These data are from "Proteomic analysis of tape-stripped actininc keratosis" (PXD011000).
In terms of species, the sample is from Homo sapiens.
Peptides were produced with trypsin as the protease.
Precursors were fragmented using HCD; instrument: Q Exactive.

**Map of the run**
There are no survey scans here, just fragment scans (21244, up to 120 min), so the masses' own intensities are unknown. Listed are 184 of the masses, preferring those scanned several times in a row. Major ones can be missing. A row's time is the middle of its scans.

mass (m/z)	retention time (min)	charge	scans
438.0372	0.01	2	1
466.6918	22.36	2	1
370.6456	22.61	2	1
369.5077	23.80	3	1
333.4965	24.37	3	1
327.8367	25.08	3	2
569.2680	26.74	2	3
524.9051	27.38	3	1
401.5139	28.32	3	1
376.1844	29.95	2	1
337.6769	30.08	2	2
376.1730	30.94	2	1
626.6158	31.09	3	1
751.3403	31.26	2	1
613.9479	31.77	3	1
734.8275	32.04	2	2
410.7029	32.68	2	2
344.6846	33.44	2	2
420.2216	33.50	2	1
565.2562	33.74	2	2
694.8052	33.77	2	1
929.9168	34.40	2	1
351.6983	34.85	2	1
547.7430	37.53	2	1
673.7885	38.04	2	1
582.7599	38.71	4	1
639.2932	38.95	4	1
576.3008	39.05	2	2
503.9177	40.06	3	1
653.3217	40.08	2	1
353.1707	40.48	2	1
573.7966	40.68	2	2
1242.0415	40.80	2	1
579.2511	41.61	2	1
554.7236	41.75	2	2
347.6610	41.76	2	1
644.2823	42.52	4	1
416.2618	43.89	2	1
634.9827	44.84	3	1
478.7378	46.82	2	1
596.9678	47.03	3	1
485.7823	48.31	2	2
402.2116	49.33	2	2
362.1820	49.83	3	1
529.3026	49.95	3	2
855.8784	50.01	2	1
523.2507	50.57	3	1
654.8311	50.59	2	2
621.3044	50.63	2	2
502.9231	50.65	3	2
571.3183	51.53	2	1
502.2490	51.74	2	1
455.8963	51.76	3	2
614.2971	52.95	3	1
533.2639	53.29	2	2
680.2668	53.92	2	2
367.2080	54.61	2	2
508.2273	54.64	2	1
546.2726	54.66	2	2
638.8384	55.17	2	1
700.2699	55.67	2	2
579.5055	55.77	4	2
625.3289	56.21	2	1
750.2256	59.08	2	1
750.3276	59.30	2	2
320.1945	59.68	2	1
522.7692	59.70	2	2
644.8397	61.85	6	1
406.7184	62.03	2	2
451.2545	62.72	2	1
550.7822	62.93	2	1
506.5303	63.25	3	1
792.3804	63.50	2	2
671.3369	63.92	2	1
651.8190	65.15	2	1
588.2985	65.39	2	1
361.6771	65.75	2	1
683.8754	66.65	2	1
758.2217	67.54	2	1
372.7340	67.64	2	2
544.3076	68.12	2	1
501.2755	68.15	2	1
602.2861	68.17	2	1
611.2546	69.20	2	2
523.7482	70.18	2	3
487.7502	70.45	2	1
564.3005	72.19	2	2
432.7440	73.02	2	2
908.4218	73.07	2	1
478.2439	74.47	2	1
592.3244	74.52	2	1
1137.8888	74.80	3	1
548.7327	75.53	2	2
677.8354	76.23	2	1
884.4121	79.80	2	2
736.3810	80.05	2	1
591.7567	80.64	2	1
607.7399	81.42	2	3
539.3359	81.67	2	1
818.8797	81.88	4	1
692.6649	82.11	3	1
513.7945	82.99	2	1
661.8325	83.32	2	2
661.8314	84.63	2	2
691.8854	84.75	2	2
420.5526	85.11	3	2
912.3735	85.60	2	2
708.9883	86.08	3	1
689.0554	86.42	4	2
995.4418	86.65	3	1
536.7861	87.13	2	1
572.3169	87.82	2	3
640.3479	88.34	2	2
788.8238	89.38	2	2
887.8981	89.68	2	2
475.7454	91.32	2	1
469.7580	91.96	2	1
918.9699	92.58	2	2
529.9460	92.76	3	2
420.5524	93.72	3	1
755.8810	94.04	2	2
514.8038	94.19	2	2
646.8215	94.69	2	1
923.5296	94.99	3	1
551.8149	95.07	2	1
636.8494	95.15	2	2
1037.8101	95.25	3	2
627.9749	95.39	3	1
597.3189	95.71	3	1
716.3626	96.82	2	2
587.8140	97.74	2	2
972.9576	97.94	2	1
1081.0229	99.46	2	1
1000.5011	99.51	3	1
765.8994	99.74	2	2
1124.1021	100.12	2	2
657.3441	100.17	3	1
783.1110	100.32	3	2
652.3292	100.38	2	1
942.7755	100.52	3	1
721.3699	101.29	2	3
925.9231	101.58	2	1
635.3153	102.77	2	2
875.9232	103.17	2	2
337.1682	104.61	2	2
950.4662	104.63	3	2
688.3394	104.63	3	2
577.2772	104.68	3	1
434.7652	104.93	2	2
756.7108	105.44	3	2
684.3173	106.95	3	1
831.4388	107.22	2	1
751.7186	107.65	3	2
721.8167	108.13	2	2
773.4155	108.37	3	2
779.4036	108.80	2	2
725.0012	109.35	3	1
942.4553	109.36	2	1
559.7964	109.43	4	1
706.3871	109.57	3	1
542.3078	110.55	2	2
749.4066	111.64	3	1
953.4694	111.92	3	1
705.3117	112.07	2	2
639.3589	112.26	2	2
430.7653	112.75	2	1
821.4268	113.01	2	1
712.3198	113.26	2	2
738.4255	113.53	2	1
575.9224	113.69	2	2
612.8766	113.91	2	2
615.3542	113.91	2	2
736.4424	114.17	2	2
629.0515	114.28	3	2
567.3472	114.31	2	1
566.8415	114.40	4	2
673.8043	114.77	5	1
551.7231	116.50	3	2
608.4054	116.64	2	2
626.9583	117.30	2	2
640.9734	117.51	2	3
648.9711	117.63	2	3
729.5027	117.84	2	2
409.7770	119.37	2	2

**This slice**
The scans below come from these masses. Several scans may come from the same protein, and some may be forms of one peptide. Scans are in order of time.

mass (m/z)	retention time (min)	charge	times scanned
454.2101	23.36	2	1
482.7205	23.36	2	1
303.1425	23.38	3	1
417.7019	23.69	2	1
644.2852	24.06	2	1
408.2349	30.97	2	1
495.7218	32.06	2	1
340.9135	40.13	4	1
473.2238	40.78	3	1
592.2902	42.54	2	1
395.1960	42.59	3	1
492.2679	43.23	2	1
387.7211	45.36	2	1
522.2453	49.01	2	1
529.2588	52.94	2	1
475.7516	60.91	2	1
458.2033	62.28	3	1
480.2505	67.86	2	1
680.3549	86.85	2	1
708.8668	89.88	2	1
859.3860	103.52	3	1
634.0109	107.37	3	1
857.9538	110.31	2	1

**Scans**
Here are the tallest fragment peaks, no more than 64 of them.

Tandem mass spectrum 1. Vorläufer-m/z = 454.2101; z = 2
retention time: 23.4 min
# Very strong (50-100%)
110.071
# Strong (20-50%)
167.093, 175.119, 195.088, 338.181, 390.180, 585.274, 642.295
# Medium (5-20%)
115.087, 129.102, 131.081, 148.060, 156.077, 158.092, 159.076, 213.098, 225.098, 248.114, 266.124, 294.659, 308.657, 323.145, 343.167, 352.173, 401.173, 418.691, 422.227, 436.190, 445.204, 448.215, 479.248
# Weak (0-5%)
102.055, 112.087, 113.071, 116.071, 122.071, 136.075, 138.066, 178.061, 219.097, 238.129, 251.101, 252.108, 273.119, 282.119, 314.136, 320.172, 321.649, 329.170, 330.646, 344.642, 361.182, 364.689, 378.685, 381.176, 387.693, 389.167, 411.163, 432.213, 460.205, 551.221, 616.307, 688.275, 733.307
Match: AGHGHSADR (0.99)
Fragment ions: imm(H) at 110.071; imm(R-NH3) at 112.087; int(SA-CO) at 131.081; y1-NH3 at 158.092; int(SA) at 159.076; int(GH-CO) at 167.093; y1 at 175.119; int(GH) at 195.088; int(HS) at 225.098; a3 at 238.129; b3-H2O at 248.114; int(GHG) at 252.108; b3 at 266.124; y2-NH3 at 273.119; int(GHS) at 282.119; y6^2 at 321.649; b4 at 323.145; y3 at 361.182; y7-H2O^2 at 381.176; int(GHGH) at 389.167; y7^2 at 390.180; int(HSAD) at 411.163; y8^2 at 418.691; a5 at 432.213; p-H2O^2 at 445.204; y4 at 448.215; b5 at 460.205; y5 at 585.274; y6 at 642.295; b8 at 733.307

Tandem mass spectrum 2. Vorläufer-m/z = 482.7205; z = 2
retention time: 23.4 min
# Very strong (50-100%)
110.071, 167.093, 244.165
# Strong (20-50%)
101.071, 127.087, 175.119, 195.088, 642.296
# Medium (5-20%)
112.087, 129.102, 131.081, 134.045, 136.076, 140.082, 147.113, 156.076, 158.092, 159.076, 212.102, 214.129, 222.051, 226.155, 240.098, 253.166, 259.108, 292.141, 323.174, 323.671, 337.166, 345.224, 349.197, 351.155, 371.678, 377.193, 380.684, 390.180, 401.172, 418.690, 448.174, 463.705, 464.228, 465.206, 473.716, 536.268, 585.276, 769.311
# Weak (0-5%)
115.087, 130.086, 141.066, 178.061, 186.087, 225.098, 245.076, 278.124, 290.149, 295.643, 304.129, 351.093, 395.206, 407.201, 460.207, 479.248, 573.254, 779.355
Relative to scan 1, this peptide measures about 57.02 Da heavier. The peaks in common include scan 1's y1, y5, y6, y7^2 and y8^2.
Match: (cam)-AGHGHSADR (0.80); alternatively other (0.20)
Fragment ions: a1 at 101.071; imm(H) at 110.071; imm(R-NH3) at 112.087; a2 at 158.092; y1 at 175.119; b2 at 186.087; y2 at 290.149; y7^2 at 390.180; y8^2 at 418.690; p-H2O^2 at 473.716; y5 at 585.276; y6 at 642.296; y7 at 779.355

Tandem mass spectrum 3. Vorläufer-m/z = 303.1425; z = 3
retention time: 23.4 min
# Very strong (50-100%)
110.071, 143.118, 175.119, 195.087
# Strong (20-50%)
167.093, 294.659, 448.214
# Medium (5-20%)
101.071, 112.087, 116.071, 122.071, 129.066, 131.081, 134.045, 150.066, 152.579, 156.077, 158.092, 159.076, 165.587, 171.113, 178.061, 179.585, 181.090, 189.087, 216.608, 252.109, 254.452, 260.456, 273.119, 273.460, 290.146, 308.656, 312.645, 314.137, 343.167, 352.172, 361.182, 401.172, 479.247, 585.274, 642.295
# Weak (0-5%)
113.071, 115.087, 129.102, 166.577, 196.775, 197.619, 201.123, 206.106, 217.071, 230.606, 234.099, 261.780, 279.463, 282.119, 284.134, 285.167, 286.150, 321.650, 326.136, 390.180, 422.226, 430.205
Same neutral mass as scan 1, in a different charge state and at about the same time. The peaks in common include scan 1's y1, y3, y4, y5, y6, y6^2 and y7^2.
Match: AGHGHSADR (0.99)
Fragment ions: a2 at 101.071; imm(H) at 110.071; imm(R-NH3) at 112.087; b2 at 129.066; y1-NH3 at 158.092; y1 at 175.119; b5^2 at 230.606; int(GHG) at 252.109; y7^3 at 260.456; y2-NH3 at 273.119; y8^3 at 279.463; int(GHS) at 282.119; y5-H2O^2 at 284.134; y2 at 290.146; y6-H2O^2 at 312.645; y6^2 at 321.650; y3 at 361.182; y7^2 at 390.180; y4-H2O at 430.205; y4 at 448.214; y5 at 585.274; y6 at 642.295

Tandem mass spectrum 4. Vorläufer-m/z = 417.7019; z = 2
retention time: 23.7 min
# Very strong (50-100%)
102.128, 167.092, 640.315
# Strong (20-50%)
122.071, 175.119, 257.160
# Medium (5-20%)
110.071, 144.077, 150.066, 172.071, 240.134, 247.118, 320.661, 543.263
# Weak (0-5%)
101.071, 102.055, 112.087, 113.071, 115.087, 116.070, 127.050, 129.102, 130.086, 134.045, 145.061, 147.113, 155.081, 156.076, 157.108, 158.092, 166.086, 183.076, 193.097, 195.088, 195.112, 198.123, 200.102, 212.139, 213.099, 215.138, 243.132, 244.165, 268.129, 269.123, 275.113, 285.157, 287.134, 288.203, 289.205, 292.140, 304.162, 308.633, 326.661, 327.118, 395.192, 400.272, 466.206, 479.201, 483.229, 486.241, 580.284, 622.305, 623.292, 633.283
Match: (cam)-HPGSSHR (0.60); alternatively H(cam)PGSSHR (0.20); alternatively other (0.20)
Fragment ions (top candidate): imm(H) at 110.071; imm(R-NH3) at 112.087; int(GS-H2O) at 127.050; int(GS) at 145.061; int(PG) at 155.081; y1-H2O at 157.108; y1-NH3 at 158.092; a1 at 167.092; y1 at 175.119; b1 at 195.088; b2 at 292.140; y6^2 at 320.661; int(PGSSH) at 466.206; y4 at 486.241; y5 at 543.263; y6-H2O at 622.305; y6-NH3 at 623.292; y6 at 640.315

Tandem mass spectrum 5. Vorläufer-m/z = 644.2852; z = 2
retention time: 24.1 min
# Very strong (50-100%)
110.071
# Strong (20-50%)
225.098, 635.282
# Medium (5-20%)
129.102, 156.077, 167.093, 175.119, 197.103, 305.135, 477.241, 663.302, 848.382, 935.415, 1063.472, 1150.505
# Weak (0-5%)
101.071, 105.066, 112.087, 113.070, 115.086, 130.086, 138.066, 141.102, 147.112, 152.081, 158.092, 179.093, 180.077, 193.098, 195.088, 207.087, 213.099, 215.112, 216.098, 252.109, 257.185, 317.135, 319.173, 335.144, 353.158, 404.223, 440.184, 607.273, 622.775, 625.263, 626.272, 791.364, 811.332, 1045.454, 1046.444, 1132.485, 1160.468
Match: HSQSGQGESAGSR (0.99)
Fragment ions: imm(Q) at 101.071; imm(H) at 110.071; imm(R-NH3) at 112.087; y1-NH3 at 158.092; y1 at 175.119; a2 at 197.103; b2-H2O at 207.087; int(SQ) at 216.098; b2 at 225.098; y3 at 319.173; b3-H2O at 335.144; b3 at 353.158; b4 at 440.184; y5 at 477.241; b6 at 625.263; p-H2O^2 at 635.282; y7 at 663.302; y8 at 791.364; b8 at 811.332; y9 at 848.382; y10 at 935.415; y11-H2O at 1045.454; y11-NH3 at 1046.444; y11 at 1063.472; y12-H2O at 1132.485; y12 at 1150.505

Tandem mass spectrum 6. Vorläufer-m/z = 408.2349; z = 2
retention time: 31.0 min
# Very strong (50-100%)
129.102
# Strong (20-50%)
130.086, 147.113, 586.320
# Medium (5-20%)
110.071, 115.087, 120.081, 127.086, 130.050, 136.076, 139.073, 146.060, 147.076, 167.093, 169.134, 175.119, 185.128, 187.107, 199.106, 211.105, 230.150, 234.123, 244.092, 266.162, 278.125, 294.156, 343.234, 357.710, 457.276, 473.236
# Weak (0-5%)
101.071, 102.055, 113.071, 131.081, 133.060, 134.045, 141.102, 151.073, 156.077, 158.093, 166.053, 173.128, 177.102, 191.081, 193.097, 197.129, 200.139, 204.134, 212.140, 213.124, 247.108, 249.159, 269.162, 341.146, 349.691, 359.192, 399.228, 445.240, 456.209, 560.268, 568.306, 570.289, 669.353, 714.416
Match: TKENPVK (0.99)
Fragment ions: imm(E) at 102.055; y1-H2O at 129.102; y1-NH3 at 130.086; y1 at 147.113; b2-H2O at 212.140; b2-NH3 at 213.124; b2 at 230.150; int(ENP) at 341.146; y3 at 343.234; y6^2 at 357.710; b3 at 359.192; p-H2O^2 at 399.228; a4 at 445.240; b4-NH3 at 456.209; y4 at 457.276; b4 at 473.236; y5-H2O at 568.306; b5 at 570.289; y5 at 586.320; b6 at 669.353; y6 at 714.416

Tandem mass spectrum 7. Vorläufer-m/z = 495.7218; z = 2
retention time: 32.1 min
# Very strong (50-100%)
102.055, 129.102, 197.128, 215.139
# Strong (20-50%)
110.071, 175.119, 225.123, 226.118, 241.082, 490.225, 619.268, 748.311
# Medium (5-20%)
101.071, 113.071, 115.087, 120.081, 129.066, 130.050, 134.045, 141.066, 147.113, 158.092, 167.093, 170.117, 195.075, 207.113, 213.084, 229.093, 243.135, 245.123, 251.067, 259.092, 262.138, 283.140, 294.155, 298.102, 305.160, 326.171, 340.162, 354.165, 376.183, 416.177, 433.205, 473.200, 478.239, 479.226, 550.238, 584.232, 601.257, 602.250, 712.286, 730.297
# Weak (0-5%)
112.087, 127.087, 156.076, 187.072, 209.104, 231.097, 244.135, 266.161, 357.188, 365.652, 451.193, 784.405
Match: ELEEGGNKD (0.99)
Fragment ions: a1 at 102.055; y1 at 134.045; int(EG) at 187.072; a2 at 215.139; b2-H2O at 225.123; int(GGN) at 229.093; int(EE-CO) at 231.097; int(EE-H2O) at 241.082; b2 at 243.135; int(EE) at 259.092; y2 at 262.138; b3-H2O at 354.165; int(GGNK) at 357.188; y7-H2O^2 at 365.652; y3 at 376.183; y4-NH3 at 416.177; y4 at 433.205; y5-NH3 at 473.200; y5 at 490.225; y6-H2O at 601.257; y6 at 619.268; y7-H2O at 730.297; y7 at 748.311

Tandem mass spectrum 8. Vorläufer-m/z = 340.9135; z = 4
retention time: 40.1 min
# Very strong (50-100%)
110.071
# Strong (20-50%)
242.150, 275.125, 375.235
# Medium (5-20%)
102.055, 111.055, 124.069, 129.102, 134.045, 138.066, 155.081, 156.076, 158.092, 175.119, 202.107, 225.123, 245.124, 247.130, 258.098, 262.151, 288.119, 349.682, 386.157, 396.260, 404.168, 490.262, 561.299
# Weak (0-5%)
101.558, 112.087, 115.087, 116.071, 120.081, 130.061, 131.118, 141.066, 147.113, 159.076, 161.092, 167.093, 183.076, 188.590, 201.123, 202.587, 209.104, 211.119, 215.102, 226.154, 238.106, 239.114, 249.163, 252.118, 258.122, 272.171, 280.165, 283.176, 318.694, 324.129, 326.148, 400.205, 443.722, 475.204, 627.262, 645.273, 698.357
Match: HHEASTHADISR (0.99)
Fragment ions: imm(E) at 102.055; imm(H) at 110.071; imm(R-NH3) at 112.087; b2^2 at 138.066; int(AS-H2O) at 141.066; y1-NH3 at 158.092; int(AS) at 159.076; y1 at 175.119; int(IS) at 201.123; b3^2 at 202.587; int(HA) at 209.104; int(TH-CO) at 211.119; b4^2 at 238.106; int(TH) at 239.114; y2-NH3 at 245.124; a2 at 247.130; y2 at 262.151; b2 at 275.125; int(EAS) at 288.119; int(HAD) at 324.129; int(STH) at 326.148; y6^2 at 349.682; y3 at 375.235; b3-H2O at 386.157; y7^2 at 400.205; b3 at 404.168; y8^2 at 443.722; b4 at 475.204; y4 at 490.262; y5 at 561.299; b6-H2O at 645.273; y6 at 698.357

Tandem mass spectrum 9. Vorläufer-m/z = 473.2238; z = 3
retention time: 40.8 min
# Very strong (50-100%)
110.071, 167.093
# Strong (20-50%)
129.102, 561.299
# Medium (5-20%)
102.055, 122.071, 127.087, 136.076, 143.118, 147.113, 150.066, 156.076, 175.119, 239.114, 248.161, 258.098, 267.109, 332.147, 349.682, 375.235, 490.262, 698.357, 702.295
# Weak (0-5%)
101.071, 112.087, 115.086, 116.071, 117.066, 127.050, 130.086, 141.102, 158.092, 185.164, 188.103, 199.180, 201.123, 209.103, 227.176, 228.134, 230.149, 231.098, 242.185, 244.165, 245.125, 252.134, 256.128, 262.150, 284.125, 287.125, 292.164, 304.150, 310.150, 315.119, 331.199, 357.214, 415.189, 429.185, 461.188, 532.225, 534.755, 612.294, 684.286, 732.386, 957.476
Relative to scan 8, the neutral mass is about 57.02 Da heavier. Shared peaks include that scan's y1, y2, y3, y4, y5, y6 and y6^2. Shifted by that mass, divided by the ion's charge: that scan's b2 to 332.147, b3 to 461.188, b3^2 to 231.098, b4 to 532.225.
Match: (cam)-HHEASTHADISR (0.65); alternatively H(cam)HEASTHADISR (0.20); alternatively HH(cam)EASTHADISR (0.05)
Fragment ions (top candidate): imm(E) at 102.055; imm(H) at 110.071; imm(R-NH3) at 112.087; y1-NH3 at 158.092; a1 at 167.093; y1 at 175.119; int(IS) at 201.123; int(HA) at 209.103; b3^2 at 231.098; int(TH) at 239.114; y2-NH3 at 245.125; y2 at 262.150; int(HE) at 267.109; a2 at 304.150; int(THA) at 310.150; b2 at 332.147; y6^2 at 349.682; y3 at 375.235; b7^2 at 429.185; b3 at 461.188; y4 at 490.262; b4 at 532.225; y10-H2O^2 at 534.755; y5 at 561.299; y11^2 at 612.294; y6 at 698.357; b6-H2O at 702.295; y9 at 957.476

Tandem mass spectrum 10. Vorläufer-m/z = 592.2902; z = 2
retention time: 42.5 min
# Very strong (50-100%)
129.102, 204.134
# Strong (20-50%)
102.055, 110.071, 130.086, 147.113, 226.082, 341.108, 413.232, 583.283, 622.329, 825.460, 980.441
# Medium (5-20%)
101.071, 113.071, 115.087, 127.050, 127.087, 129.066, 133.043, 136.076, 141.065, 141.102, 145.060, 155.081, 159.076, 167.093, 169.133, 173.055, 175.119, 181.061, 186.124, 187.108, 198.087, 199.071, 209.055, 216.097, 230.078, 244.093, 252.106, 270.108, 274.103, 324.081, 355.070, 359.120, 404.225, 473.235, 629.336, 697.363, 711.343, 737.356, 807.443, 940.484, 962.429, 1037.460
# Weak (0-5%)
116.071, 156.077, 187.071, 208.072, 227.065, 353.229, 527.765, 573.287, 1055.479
Match: ENDPVRGPDGK (0.99)
Fragment ions: a1 at 102.055; int(GP-CO) at 127.087; y1-H2O at 129.102; y1-NH3 at 130.086; int(DG-CO) at 145.060; y1 at 147.113; int(GP) at 155.081; int(DG) at 173.055; y2-H2O at 186.124; y2-NH3 at 187.108; y2 at 204.134; a2 at 216.097; b2-H2O at 226.082; b2-NH3 at 227.065; int(ND) at 230.078; b2 at 244.093; int(GPD) at 270.108; b3-H2O at 341.108; int(PVR) at 353.229; b3 at 359.120; y8-H2O^2 at 404.225; y8^2 at 413.232; y5 at 473.235; y10^2 at 527.765; p-H2O^2 at 583.283; int(PVRGPD) at 622.329; y6 at 629.336; b6 at 711.343; y8-H2O at 807.443; y8 at 825.460; y9 at 940.484; b9-H2O at 962.429; b9 at 980.441; b10 at 1037.460

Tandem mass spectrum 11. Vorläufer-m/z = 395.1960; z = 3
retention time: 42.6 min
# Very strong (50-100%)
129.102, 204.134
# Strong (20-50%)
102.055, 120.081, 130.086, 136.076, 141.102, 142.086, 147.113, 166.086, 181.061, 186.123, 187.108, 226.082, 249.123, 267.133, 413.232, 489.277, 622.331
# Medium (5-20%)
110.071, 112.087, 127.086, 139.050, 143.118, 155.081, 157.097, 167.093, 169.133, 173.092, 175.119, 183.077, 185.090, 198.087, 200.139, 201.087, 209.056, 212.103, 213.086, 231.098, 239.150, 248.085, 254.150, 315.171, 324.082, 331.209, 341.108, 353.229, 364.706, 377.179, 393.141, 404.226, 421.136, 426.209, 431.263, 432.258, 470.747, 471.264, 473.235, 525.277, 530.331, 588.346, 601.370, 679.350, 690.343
The same neutral mass as scan 10, at another charge and at about the same time. The peaks in common include scan 10's y1, y2, y5 and y8^2.
Match: ENDPVRGPDGK (0.99)
Fragment ions: a1 at 102.055; imm(R-NH3) at 112.087; y1-H2O at 129.102; y1-NH3 at 130.086; y1 at 147.113; y2-H2O at 186.123; y2-NH3 at 187.108; y2 at 204.134; b2-H2O at 226.082; y6^2 at 315.171; b3-H2O at 341.108; int(PVR) at 353.229; y7^2 at 364.706; y8-H2O^2 at 404.226; y8^2 at 413.232; int(RGPD) at 426.209; y9^2 at 470.747; y5 at 473.235; int(PVRGPD) at 622.331

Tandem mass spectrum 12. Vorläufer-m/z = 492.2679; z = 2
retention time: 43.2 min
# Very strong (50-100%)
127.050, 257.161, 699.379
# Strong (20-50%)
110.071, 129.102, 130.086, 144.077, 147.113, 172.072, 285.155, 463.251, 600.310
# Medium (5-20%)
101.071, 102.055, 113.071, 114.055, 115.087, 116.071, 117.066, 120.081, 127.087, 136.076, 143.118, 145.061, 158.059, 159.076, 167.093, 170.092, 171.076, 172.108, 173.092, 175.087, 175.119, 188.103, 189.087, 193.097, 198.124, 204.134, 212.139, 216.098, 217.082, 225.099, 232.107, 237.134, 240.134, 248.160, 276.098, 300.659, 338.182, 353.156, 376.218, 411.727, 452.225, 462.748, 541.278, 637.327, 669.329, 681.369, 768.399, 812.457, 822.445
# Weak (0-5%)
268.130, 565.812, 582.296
Match: (cam)-NLVHSGATK (0.90)
Fragment ions: imm(H) at 110.071; int(SG-CO) at 117.066; int(SG-H2O) at 127.050; y1-H2O at 129.102; y1-NH3 at 130.086; a1 at 144.077; int(SG) at 145.061; y1 at 147.113; b1 at 172.072; int(AT) at 173.092; int(SGA) at 216.098; int(HS) at 225.099; int(VH) at 237.134; y2 at 248.160; a2 at 257.161; b2-NH3 at 268.130; b2 at 285.155; y6^2 at 300.659; int(HSGA) at 353.156; y4 at 376.218; y5 at 463.251; y6-H2O at 582.296; y6 at 600.310; y7-H2O at 681.369; y7 at 699.379; y8 at 812.457

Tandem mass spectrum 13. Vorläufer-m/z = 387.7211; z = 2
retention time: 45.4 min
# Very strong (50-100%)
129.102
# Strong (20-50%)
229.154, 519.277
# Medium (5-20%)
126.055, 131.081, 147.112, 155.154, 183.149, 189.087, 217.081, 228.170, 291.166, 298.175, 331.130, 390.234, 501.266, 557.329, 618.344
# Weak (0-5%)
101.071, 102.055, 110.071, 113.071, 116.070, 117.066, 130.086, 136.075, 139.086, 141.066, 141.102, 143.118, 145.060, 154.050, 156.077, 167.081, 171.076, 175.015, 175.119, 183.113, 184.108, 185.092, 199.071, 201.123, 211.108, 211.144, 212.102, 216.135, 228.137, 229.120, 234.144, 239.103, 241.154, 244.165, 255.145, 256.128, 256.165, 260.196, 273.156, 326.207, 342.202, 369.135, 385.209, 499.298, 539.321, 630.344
Match: (cam)-VVEVGSK (0.90)
Fragment ions: imm(E) at 102.055; int(GS-CO) at 117.066; a1 at 129.102; y1-NH3 at 130.086; int(GS) at 145.060; y1 at 147.112; int(VE-CO) at 201.123; int(VE-H2O) at 211.108; y2-H2O at 216.135; a2 at 228.170; int(VE) at 229.120; y2 at 234.144; b2 at 256.165; y3-H2O at 273.156; y3 at 291.166; b3 at 385.209; y4 at 390.234; y5-H2O at 501.266; y5 at 519.277; y6 at 618.344

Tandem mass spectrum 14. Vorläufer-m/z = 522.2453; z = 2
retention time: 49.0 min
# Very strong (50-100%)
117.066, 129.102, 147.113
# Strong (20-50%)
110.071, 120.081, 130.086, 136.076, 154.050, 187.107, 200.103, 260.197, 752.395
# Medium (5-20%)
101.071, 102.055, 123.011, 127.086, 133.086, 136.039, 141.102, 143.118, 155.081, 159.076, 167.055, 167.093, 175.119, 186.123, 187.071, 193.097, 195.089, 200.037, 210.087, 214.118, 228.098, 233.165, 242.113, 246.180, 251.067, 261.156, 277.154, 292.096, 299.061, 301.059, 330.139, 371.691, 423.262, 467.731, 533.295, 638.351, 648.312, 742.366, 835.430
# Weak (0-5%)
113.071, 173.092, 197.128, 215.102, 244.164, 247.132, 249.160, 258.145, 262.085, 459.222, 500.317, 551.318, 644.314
Match: (cam)-SM(ox)NSQYLK (0.85); alternatively other (0.15)
Fragment ions: imm(Q) at 101.071; a1 at 117.066; y1-H2O at 129.102; y1-NH3 at 130.086; imm(Y) at 136.076; y1 at 147.113; b2-CH4SO at 228.098; y2 at 260.197; b2 at 292.096; int(NSQ) at 330.139; y3 at 423.262; y4 at 551.318; y5 at 638.351; y6 at 752.395; y7-CH4SO at 835.430

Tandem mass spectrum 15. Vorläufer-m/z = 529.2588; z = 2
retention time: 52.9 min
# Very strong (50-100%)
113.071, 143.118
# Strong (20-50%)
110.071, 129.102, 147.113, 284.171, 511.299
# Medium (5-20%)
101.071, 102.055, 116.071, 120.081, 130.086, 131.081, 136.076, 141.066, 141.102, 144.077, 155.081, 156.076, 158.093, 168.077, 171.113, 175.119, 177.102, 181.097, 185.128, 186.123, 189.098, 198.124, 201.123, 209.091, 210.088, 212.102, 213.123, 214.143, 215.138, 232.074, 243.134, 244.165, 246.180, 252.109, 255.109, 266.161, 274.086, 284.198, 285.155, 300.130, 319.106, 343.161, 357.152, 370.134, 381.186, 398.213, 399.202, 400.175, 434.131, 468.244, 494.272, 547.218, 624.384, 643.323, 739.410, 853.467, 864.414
Match: (cam)-M(ox)NDILNHK (0.75); alternatively other (0.25)
Fragment ions: imm(H) at 110.071; y1-H2O at 129.102; y1-NH3 at 130.086; y1 at 147.113; b2-CH4SO at 255.109; y2-H2O at 266.161; y2 at 284.171; b2 at 319.106; int(NDI) at 343.161; b3-CH4SO at 370.134; y3-NH3 at 381.186; y3 at 398.213; b3 at 434.131; y4-NH3 at 494.272; y4 at 511.299; b4 at 547.218; y5 at 624.384; y6 at 739.410

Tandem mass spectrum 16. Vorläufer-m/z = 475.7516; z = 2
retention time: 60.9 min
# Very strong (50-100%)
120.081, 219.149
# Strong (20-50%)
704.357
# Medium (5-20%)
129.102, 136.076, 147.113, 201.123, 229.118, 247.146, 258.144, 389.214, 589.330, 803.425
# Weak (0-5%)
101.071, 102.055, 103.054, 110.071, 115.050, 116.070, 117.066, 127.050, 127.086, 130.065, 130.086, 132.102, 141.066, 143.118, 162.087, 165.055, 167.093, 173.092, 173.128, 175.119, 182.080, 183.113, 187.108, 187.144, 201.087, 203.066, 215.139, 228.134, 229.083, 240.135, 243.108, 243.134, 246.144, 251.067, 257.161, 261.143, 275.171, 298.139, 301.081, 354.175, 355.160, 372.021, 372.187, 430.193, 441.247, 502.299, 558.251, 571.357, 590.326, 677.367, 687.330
Match: FVDSLNQK (0.99)
Fragment ions: imm(Q) at 101.071; imm(F) at 120.081; y1-H2O at 129.102; y1-NH3 at 130.086; y1 at 147.113; int(SL-CO) at 173.128; int(SL-H2O) at 183.113; int(SL) at 201.123; int(DS) at 203.066; a2 at 219.149; int(LN) at 228.134; int(NQ) at 243.108; b2 at 247.146; y2-H2O at 257.161; y2-NH3 at 258.144; y2 at 275.171; y3-NH3 at 372.187; y3 at 389.214; int(DSLN) at 430.193; y4 at 502.299; y5 at 589.330; y6-NH3 at 687.330; y6 at 704.357; y7 at 803.425

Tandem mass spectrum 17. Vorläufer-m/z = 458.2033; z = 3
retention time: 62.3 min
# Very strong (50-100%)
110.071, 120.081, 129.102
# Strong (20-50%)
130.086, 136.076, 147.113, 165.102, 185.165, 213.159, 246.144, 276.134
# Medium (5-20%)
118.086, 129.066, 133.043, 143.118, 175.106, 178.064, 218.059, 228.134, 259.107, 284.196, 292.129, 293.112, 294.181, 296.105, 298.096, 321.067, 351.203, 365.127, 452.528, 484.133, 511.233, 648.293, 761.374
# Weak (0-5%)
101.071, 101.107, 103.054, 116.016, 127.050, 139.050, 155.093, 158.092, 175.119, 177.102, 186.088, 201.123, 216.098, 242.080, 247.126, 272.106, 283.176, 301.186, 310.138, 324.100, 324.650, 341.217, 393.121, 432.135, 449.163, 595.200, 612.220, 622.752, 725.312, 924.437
Match: KC(cam)C(cam)YLHC(cam)GFK (0.99)
Fragment ions: a1 at 101.107; imm(H) at 110.071; imm(F) at 120.081; y1-H2O at 129.102; y1-NH3 at 130.086; imm(C(cam)) at 133.043; imm(Y) at 136.076; y1 at 147.113; b2-NH3 at 272.106; y2 at 294.181; y5^2 at 324.650; y3 at 351.203; int(C(cam)GF) at 365.127; b3-NH3 at 432.135; b3 at 449.163; p-NH3^3 at 452.528; int(C(cam)C(cam)Y) at 484.133; y4 at 511.233; b4-NH3 at 595.200; b4 at 612.220; y9^2 at 622.752; y5 at 648.293; b5 at 725.312; y6 at 761.374; y7 at 924.437

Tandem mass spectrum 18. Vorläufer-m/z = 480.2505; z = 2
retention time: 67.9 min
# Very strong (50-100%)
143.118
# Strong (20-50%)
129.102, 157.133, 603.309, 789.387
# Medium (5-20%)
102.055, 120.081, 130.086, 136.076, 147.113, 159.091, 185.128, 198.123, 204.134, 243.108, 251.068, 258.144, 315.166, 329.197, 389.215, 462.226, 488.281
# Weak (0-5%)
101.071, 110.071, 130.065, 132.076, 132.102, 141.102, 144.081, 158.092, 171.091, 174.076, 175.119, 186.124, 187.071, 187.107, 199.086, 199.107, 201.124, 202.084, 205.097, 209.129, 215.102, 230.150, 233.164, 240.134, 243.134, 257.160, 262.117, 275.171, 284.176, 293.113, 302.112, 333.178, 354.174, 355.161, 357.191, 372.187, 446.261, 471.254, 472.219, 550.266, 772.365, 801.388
Match: (cam)-IWDVNQK (0.90)
Fragment ions: imm(Q) at 101.071; y1-H2O at 129.102; y1-NH3 at 130.086; a1 at 143.118; y1 at 147.113; imm(W) at 159.091; int(DV-CO) at 187.107; int(DV) at 215.102; int(NQ) at 243.108; y2-H2O at 257.160; y2-NH3 at 258.144; y2 at 275.171; int(WD) at 302.112; a2 at 329.197; b2 at 357.191; y3-NH3 at 372.187; y3 at 389.215; b3 at 472.219; y4 at 488.281; y5 at 603.309; y6-NH3 at 772.365; y6 at 789.387

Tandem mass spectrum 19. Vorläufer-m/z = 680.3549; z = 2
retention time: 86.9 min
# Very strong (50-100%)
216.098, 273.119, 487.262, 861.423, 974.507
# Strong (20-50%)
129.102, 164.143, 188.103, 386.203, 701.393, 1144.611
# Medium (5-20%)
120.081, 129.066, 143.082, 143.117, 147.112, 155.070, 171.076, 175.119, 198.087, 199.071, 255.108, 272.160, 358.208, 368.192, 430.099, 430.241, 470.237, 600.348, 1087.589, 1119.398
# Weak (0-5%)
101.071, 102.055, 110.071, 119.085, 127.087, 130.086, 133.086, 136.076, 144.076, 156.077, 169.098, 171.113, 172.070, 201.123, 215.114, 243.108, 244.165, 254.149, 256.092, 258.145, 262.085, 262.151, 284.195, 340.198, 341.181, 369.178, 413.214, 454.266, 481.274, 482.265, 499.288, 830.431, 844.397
Match: NTGIIC(cam)TIGPASR (0.99)
Fragment ions: int(GI-CO) at 143.117; int(PA) at 169.098; int(GI) at 171.113; y1 at 175.119; a2 at 188.103; b2-H2O at 198.087; b2-NH3 at 199.071; b2 at 216.098; int(TGI-H2O) at 254.149; b3-H2O at 255.108; b3-NH3 at 256.092; int(C(cam)T) at 262.085; y2 at 262.151; int(TGI) at 272.160; b3 at 273.119; int(GII) at 284.195; a4 at 358.208; b4-H2O at 368.192; b4-NH3 at 369.178; b4 at 386.203; y4-NH3 at 413.214; y4 at 430.241; y5-NH3 at 470.237; b5-H2O at 481.274; b5-NH3 at 482.265; y5 at 487.262; b5 at 499.288; y6 at 600.348; y7 at 701.393; y8-NH3 at 844.397; y8 at 861.423; y9 at 974.507; y10 at 1087.589; y11 at 1144.611

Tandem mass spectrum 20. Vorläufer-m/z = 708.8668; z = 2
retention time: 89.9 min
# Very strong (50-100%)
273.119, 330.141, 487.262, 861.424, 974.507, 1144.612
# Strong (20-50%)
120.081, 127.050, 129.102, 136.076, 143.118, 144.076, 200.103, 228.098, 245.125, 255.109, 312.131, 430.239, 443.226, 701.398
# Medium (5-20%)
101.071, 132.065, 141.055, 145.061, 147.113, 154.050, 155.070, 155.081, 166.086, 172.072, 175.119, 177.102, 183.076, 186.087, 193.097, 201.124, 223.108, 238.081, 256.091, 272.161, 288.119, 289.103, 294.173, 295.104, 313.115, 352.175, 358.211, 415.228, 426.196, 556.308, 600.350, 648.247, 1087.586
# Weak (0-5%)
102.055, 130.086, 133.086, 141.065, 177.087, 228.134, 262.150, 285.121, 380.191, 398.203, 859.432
Relative to scan 19, this peptide measures about 57.02 Da heavier. Shared peaks include scan 19's y4, y5, y6, y7, y8, y9, y10 and y11. Moved by the same mass: scan 19's b2 to 273.119, b3 to 330.141, b4 to 443.226, b5 to 556.308.
Match: (cam)-NTGIIC(cam)TIGPASR (0.85); alternatively other (0.15)
Fragment ions: a1 at 144.076; int(GP) at 155.081; b1 at 172.072; y1 at 175.119; a2 at 245.125; b2-H2O at 255.109; b2-NH3 at 256.091; y2 at 262.150; int(TGI) at 272.161; b2 at 273.119; b3-H2O at 312.131; b3-NH3 at 313.115; b3 at 330.141; a4 at 415.228; b4-NH3 at 426.196; y4 at 430.239; b4 at 443.226; y5 at 487.262; b5 at 556.308; y6 at 600.350; y7 at 701.398; y8 at 861.424; y9 at 974.507; y10 at 1087.586; y11 at 1144.612

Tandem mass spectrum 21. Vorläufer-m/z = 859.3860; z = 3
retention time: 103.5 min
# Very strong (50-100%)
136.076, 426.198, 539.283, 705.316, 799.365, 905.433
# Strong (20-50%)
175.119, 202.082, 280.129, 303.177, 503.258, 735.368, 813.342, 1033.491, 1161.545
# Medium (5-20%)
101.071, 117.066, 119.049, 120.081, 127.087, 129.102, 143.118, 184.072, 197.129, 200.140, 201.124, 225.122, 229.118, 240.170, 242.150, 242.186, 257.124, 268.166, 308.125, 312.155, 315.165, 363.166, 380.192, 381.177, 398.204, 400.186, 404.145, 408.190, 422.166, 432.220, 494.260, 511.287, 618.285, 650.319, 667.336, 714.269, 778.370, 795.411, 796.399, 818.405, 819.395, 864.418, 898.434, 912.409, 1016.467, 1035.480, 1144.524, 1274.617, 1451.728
Match: (cam)-SYGGYEVVGGSSDSYLVPGM(ox)TYSK (0.25); alternatively other (0.75)
Fragment ions: a1 at 117.066; y1-H2O at 129.102; imm(Y) at 136.076; int(GGS-H2O) at 184.072; int(GGS) at 202.082; a2 at 280.129; b2 at 308.125; y7^2 at 400.186; b4 at 422.166; b6 at 714.269; y7-CH4SO at 735.368; y7 at 799.365; b7 at 813.342; y8 at 898.434; b8 at 912.409

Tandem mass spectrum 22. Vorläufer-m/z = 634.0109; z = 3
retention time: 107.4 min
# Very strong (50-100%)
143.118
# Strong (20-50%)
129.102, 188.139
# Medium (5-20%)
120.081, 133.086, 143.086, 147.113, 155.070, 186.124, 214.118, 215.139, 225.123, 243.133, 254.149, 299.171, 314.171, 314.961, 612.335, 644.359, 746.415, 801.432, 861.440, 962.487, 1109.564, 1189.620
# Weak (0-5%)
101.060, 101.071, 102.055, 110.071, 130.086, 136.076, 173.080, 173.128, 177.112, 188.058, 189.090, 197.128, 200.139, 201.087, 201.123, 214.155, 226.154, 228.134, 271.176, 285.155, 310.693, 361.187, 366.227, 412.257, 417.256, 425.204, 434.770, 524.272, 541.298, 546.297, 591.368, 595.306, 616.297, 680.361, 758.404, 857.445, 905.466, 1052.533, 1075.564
Match: (cam)-LQLEAVNITDLSENRK (0.75); alternatively other (0.25)
Fragment ions: imm(Q) at 101.071; imm(E) at 102.055; y1-H2O at 129.102; y1-NH3 at 130.086; a1 at 143.118; y1 at 147.113; int(LS-CO) at 173.128; int(VN-CO) at 186.124; int(IT-H2O) at 197.128; int(NI-CO) at 200.139; int(EA) at 201.087; int(LS) at 201.123; int(VN) at 214.118; int(IT) at 215.139; int(LE-H2O) at 225.123; int(NI) at 228.134; int(LE) at 243.133; a2 at 271.176; int(AVN) at 285.155; b2 at 299.171; int(LEA) at 314.171; b3 at 412.257; y3 at 417.256; b4-NH3 at 524.272; b4 at 541.298; y4 at 546.297; y10^2 at 595.306; b5 at 612.335; y5-NH3 at 616.297; y12^2 at 680.361; y6 at 746.415; y14^2 at 801.432; y7 at 861.440; y8 at 962.487; y9 at 1075.564; y10 at 1189.620

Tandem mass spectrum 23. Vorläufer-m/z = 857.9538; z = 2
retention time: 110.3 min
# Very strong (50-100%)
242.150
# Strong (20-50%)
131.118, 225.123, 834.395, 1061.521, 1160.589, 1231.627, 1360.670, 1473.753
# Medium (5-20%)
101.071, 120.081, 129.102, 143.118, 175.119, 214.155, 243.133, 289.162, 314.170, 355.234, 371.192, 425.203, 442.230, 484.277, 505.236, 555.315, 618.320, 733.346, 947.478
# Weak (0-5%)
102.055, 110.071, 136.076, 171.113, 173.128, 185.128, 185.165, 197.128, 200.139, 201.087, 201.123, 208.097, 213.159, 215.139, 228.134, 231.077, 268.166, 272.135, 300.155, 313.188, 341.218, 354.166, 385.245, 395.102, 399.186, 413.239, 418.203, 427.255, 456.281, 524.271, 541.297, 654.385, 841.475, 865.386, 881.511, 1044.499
Match: LQLEAVNITDLSENR (0.99)
Fragment ions: imm(Q) at 101.071; imm(E) at 102.055; int(AV-CO) at 143.118; int(AV) at 171.113; int(LS-CO) at 173.128; y1 at 175.119; int(IT-H2O) at 197.128; int(NI-CO) at 200.139; int(EA) at 201.087; int(LS) at 201.123; a2 at 214.155; int(IT) at 215.139; b2-NH3 at 225.123; int(NI) at 228.134; b2 at 242.150; int(LE) at 243.133; y2-NH3 at 272.135; y2 at 289.162; int(EAV) at 300.155; int(LEA) at 314.170; b3 at 355.234; int(QLE) at 371.192; int(LEAV) at 413.239; y3 at 418.203; int(QLEA) at 442.230; a4 at 456.281; b4 at 484.277; y4 at 505.236; b5 at 555.315; y5 at 618.320; b6 at 654.385; y6 at 733.346; y7 at 834.395; b8 at 881.511; y8 at 947.478; y9-NH3 at 1044.499; y9 at 1061.521; y10 at 1160.589; y11 at 1231.627; y12 at 1360.670; y13 at 1473.753

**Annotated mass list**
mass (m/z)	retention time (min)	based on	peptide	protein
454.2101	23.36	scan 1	AGHGHSADR	FLG
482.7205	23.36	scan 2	(cam)-AGHGHSADR (uncertain)	FLG, if the peptide is right
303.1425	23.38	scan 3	AGHGHSADR	FLG
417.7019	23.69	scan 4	(cam)-HPGSSHR (site uncertain)	FLG
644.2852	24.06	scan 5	HSQSGQGESAGSR	FLG
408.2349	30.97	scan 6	TKENPVK	CDSN
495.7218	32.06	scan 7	ELEEGGNKD	WFDC12
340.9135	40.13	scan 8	HHEASTHADISR	FLG
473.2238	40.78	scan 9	(cam)-HHEASTHADISR (site uncertain)	FLG
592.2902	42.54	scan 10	ENDPVRGPDGK	SPINK5
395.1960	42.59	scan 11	ENDPVRGPDGK	SPINK5
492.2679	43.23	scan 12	(cam)-NLVHSGATK	BLMH
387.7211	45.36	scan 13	(cam)-VVEVGSK	PKM
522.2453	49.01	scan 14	(cam)-SM(ox)NSQYLK	CTSA
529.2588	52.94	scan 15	(cam)-M(ox)NDILNHK (uncertain)	BLMH, if the peptide is right
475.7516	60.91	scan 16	FVDSLNQK	CTSA
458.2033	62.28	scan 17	KC(cam)C(cam)YLHC(cam)GFK	WFDC12
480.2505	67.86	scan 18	(cam)-IWDVNQK	IL1RN
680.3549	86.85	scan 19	NTGIIC(cam)TIGPASR	PKM
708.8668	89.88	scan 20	(cam)-NTGIIC(cam)TIGPASR	PKM
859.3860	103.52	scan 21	(cam)-SYGGYEVVGGSSDSYLVPGM(ox)TYSK (only a guess)	CDSN, if the peptide is right
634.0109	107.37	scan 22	(cam)-LQLEAVNITDLSENRK (uncertain)	IL1RN, if the peptide is right
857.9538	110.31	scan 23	LQLEAVNITDLSENR	IL1RN

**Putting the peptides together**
- Scans 1, 3, 4, 5, 8 and 9: 4 peptides of Filaggrin (FLG, P20930). These scans cover residues 2858-2869, 3262-3270, 3842-3854 and 3901-3907 of its 4061 residues. Scan 2 may belong here too.
- Scans 7 and 17: 2 peptides of WAP four-disulfide core domain protein 12 (WFDC12, Q8WWY7). These scans cover residues 60-69 and 76-84 of its 111 residues.
- Scans 13, 19 and 20: 2 peptides of Pyruvate kinase PKM (PKM, P14618). These scans cover residues 44-56 and 167-173 of its 531 residues.
- Scans 14 and 16: 2 peptides of Lysosomal protective protein (CTSA, P10619). These scans cover residues 376-383 and 411-418 of its 480 residues.
- Scans 18 and 23: 2 peptides of Interleukin-1 receptor antagonist protein (IL1RN, P18510). These scans cover residues 40-46 and 103-117 of its 177 residues. Scan 22 may belong here too.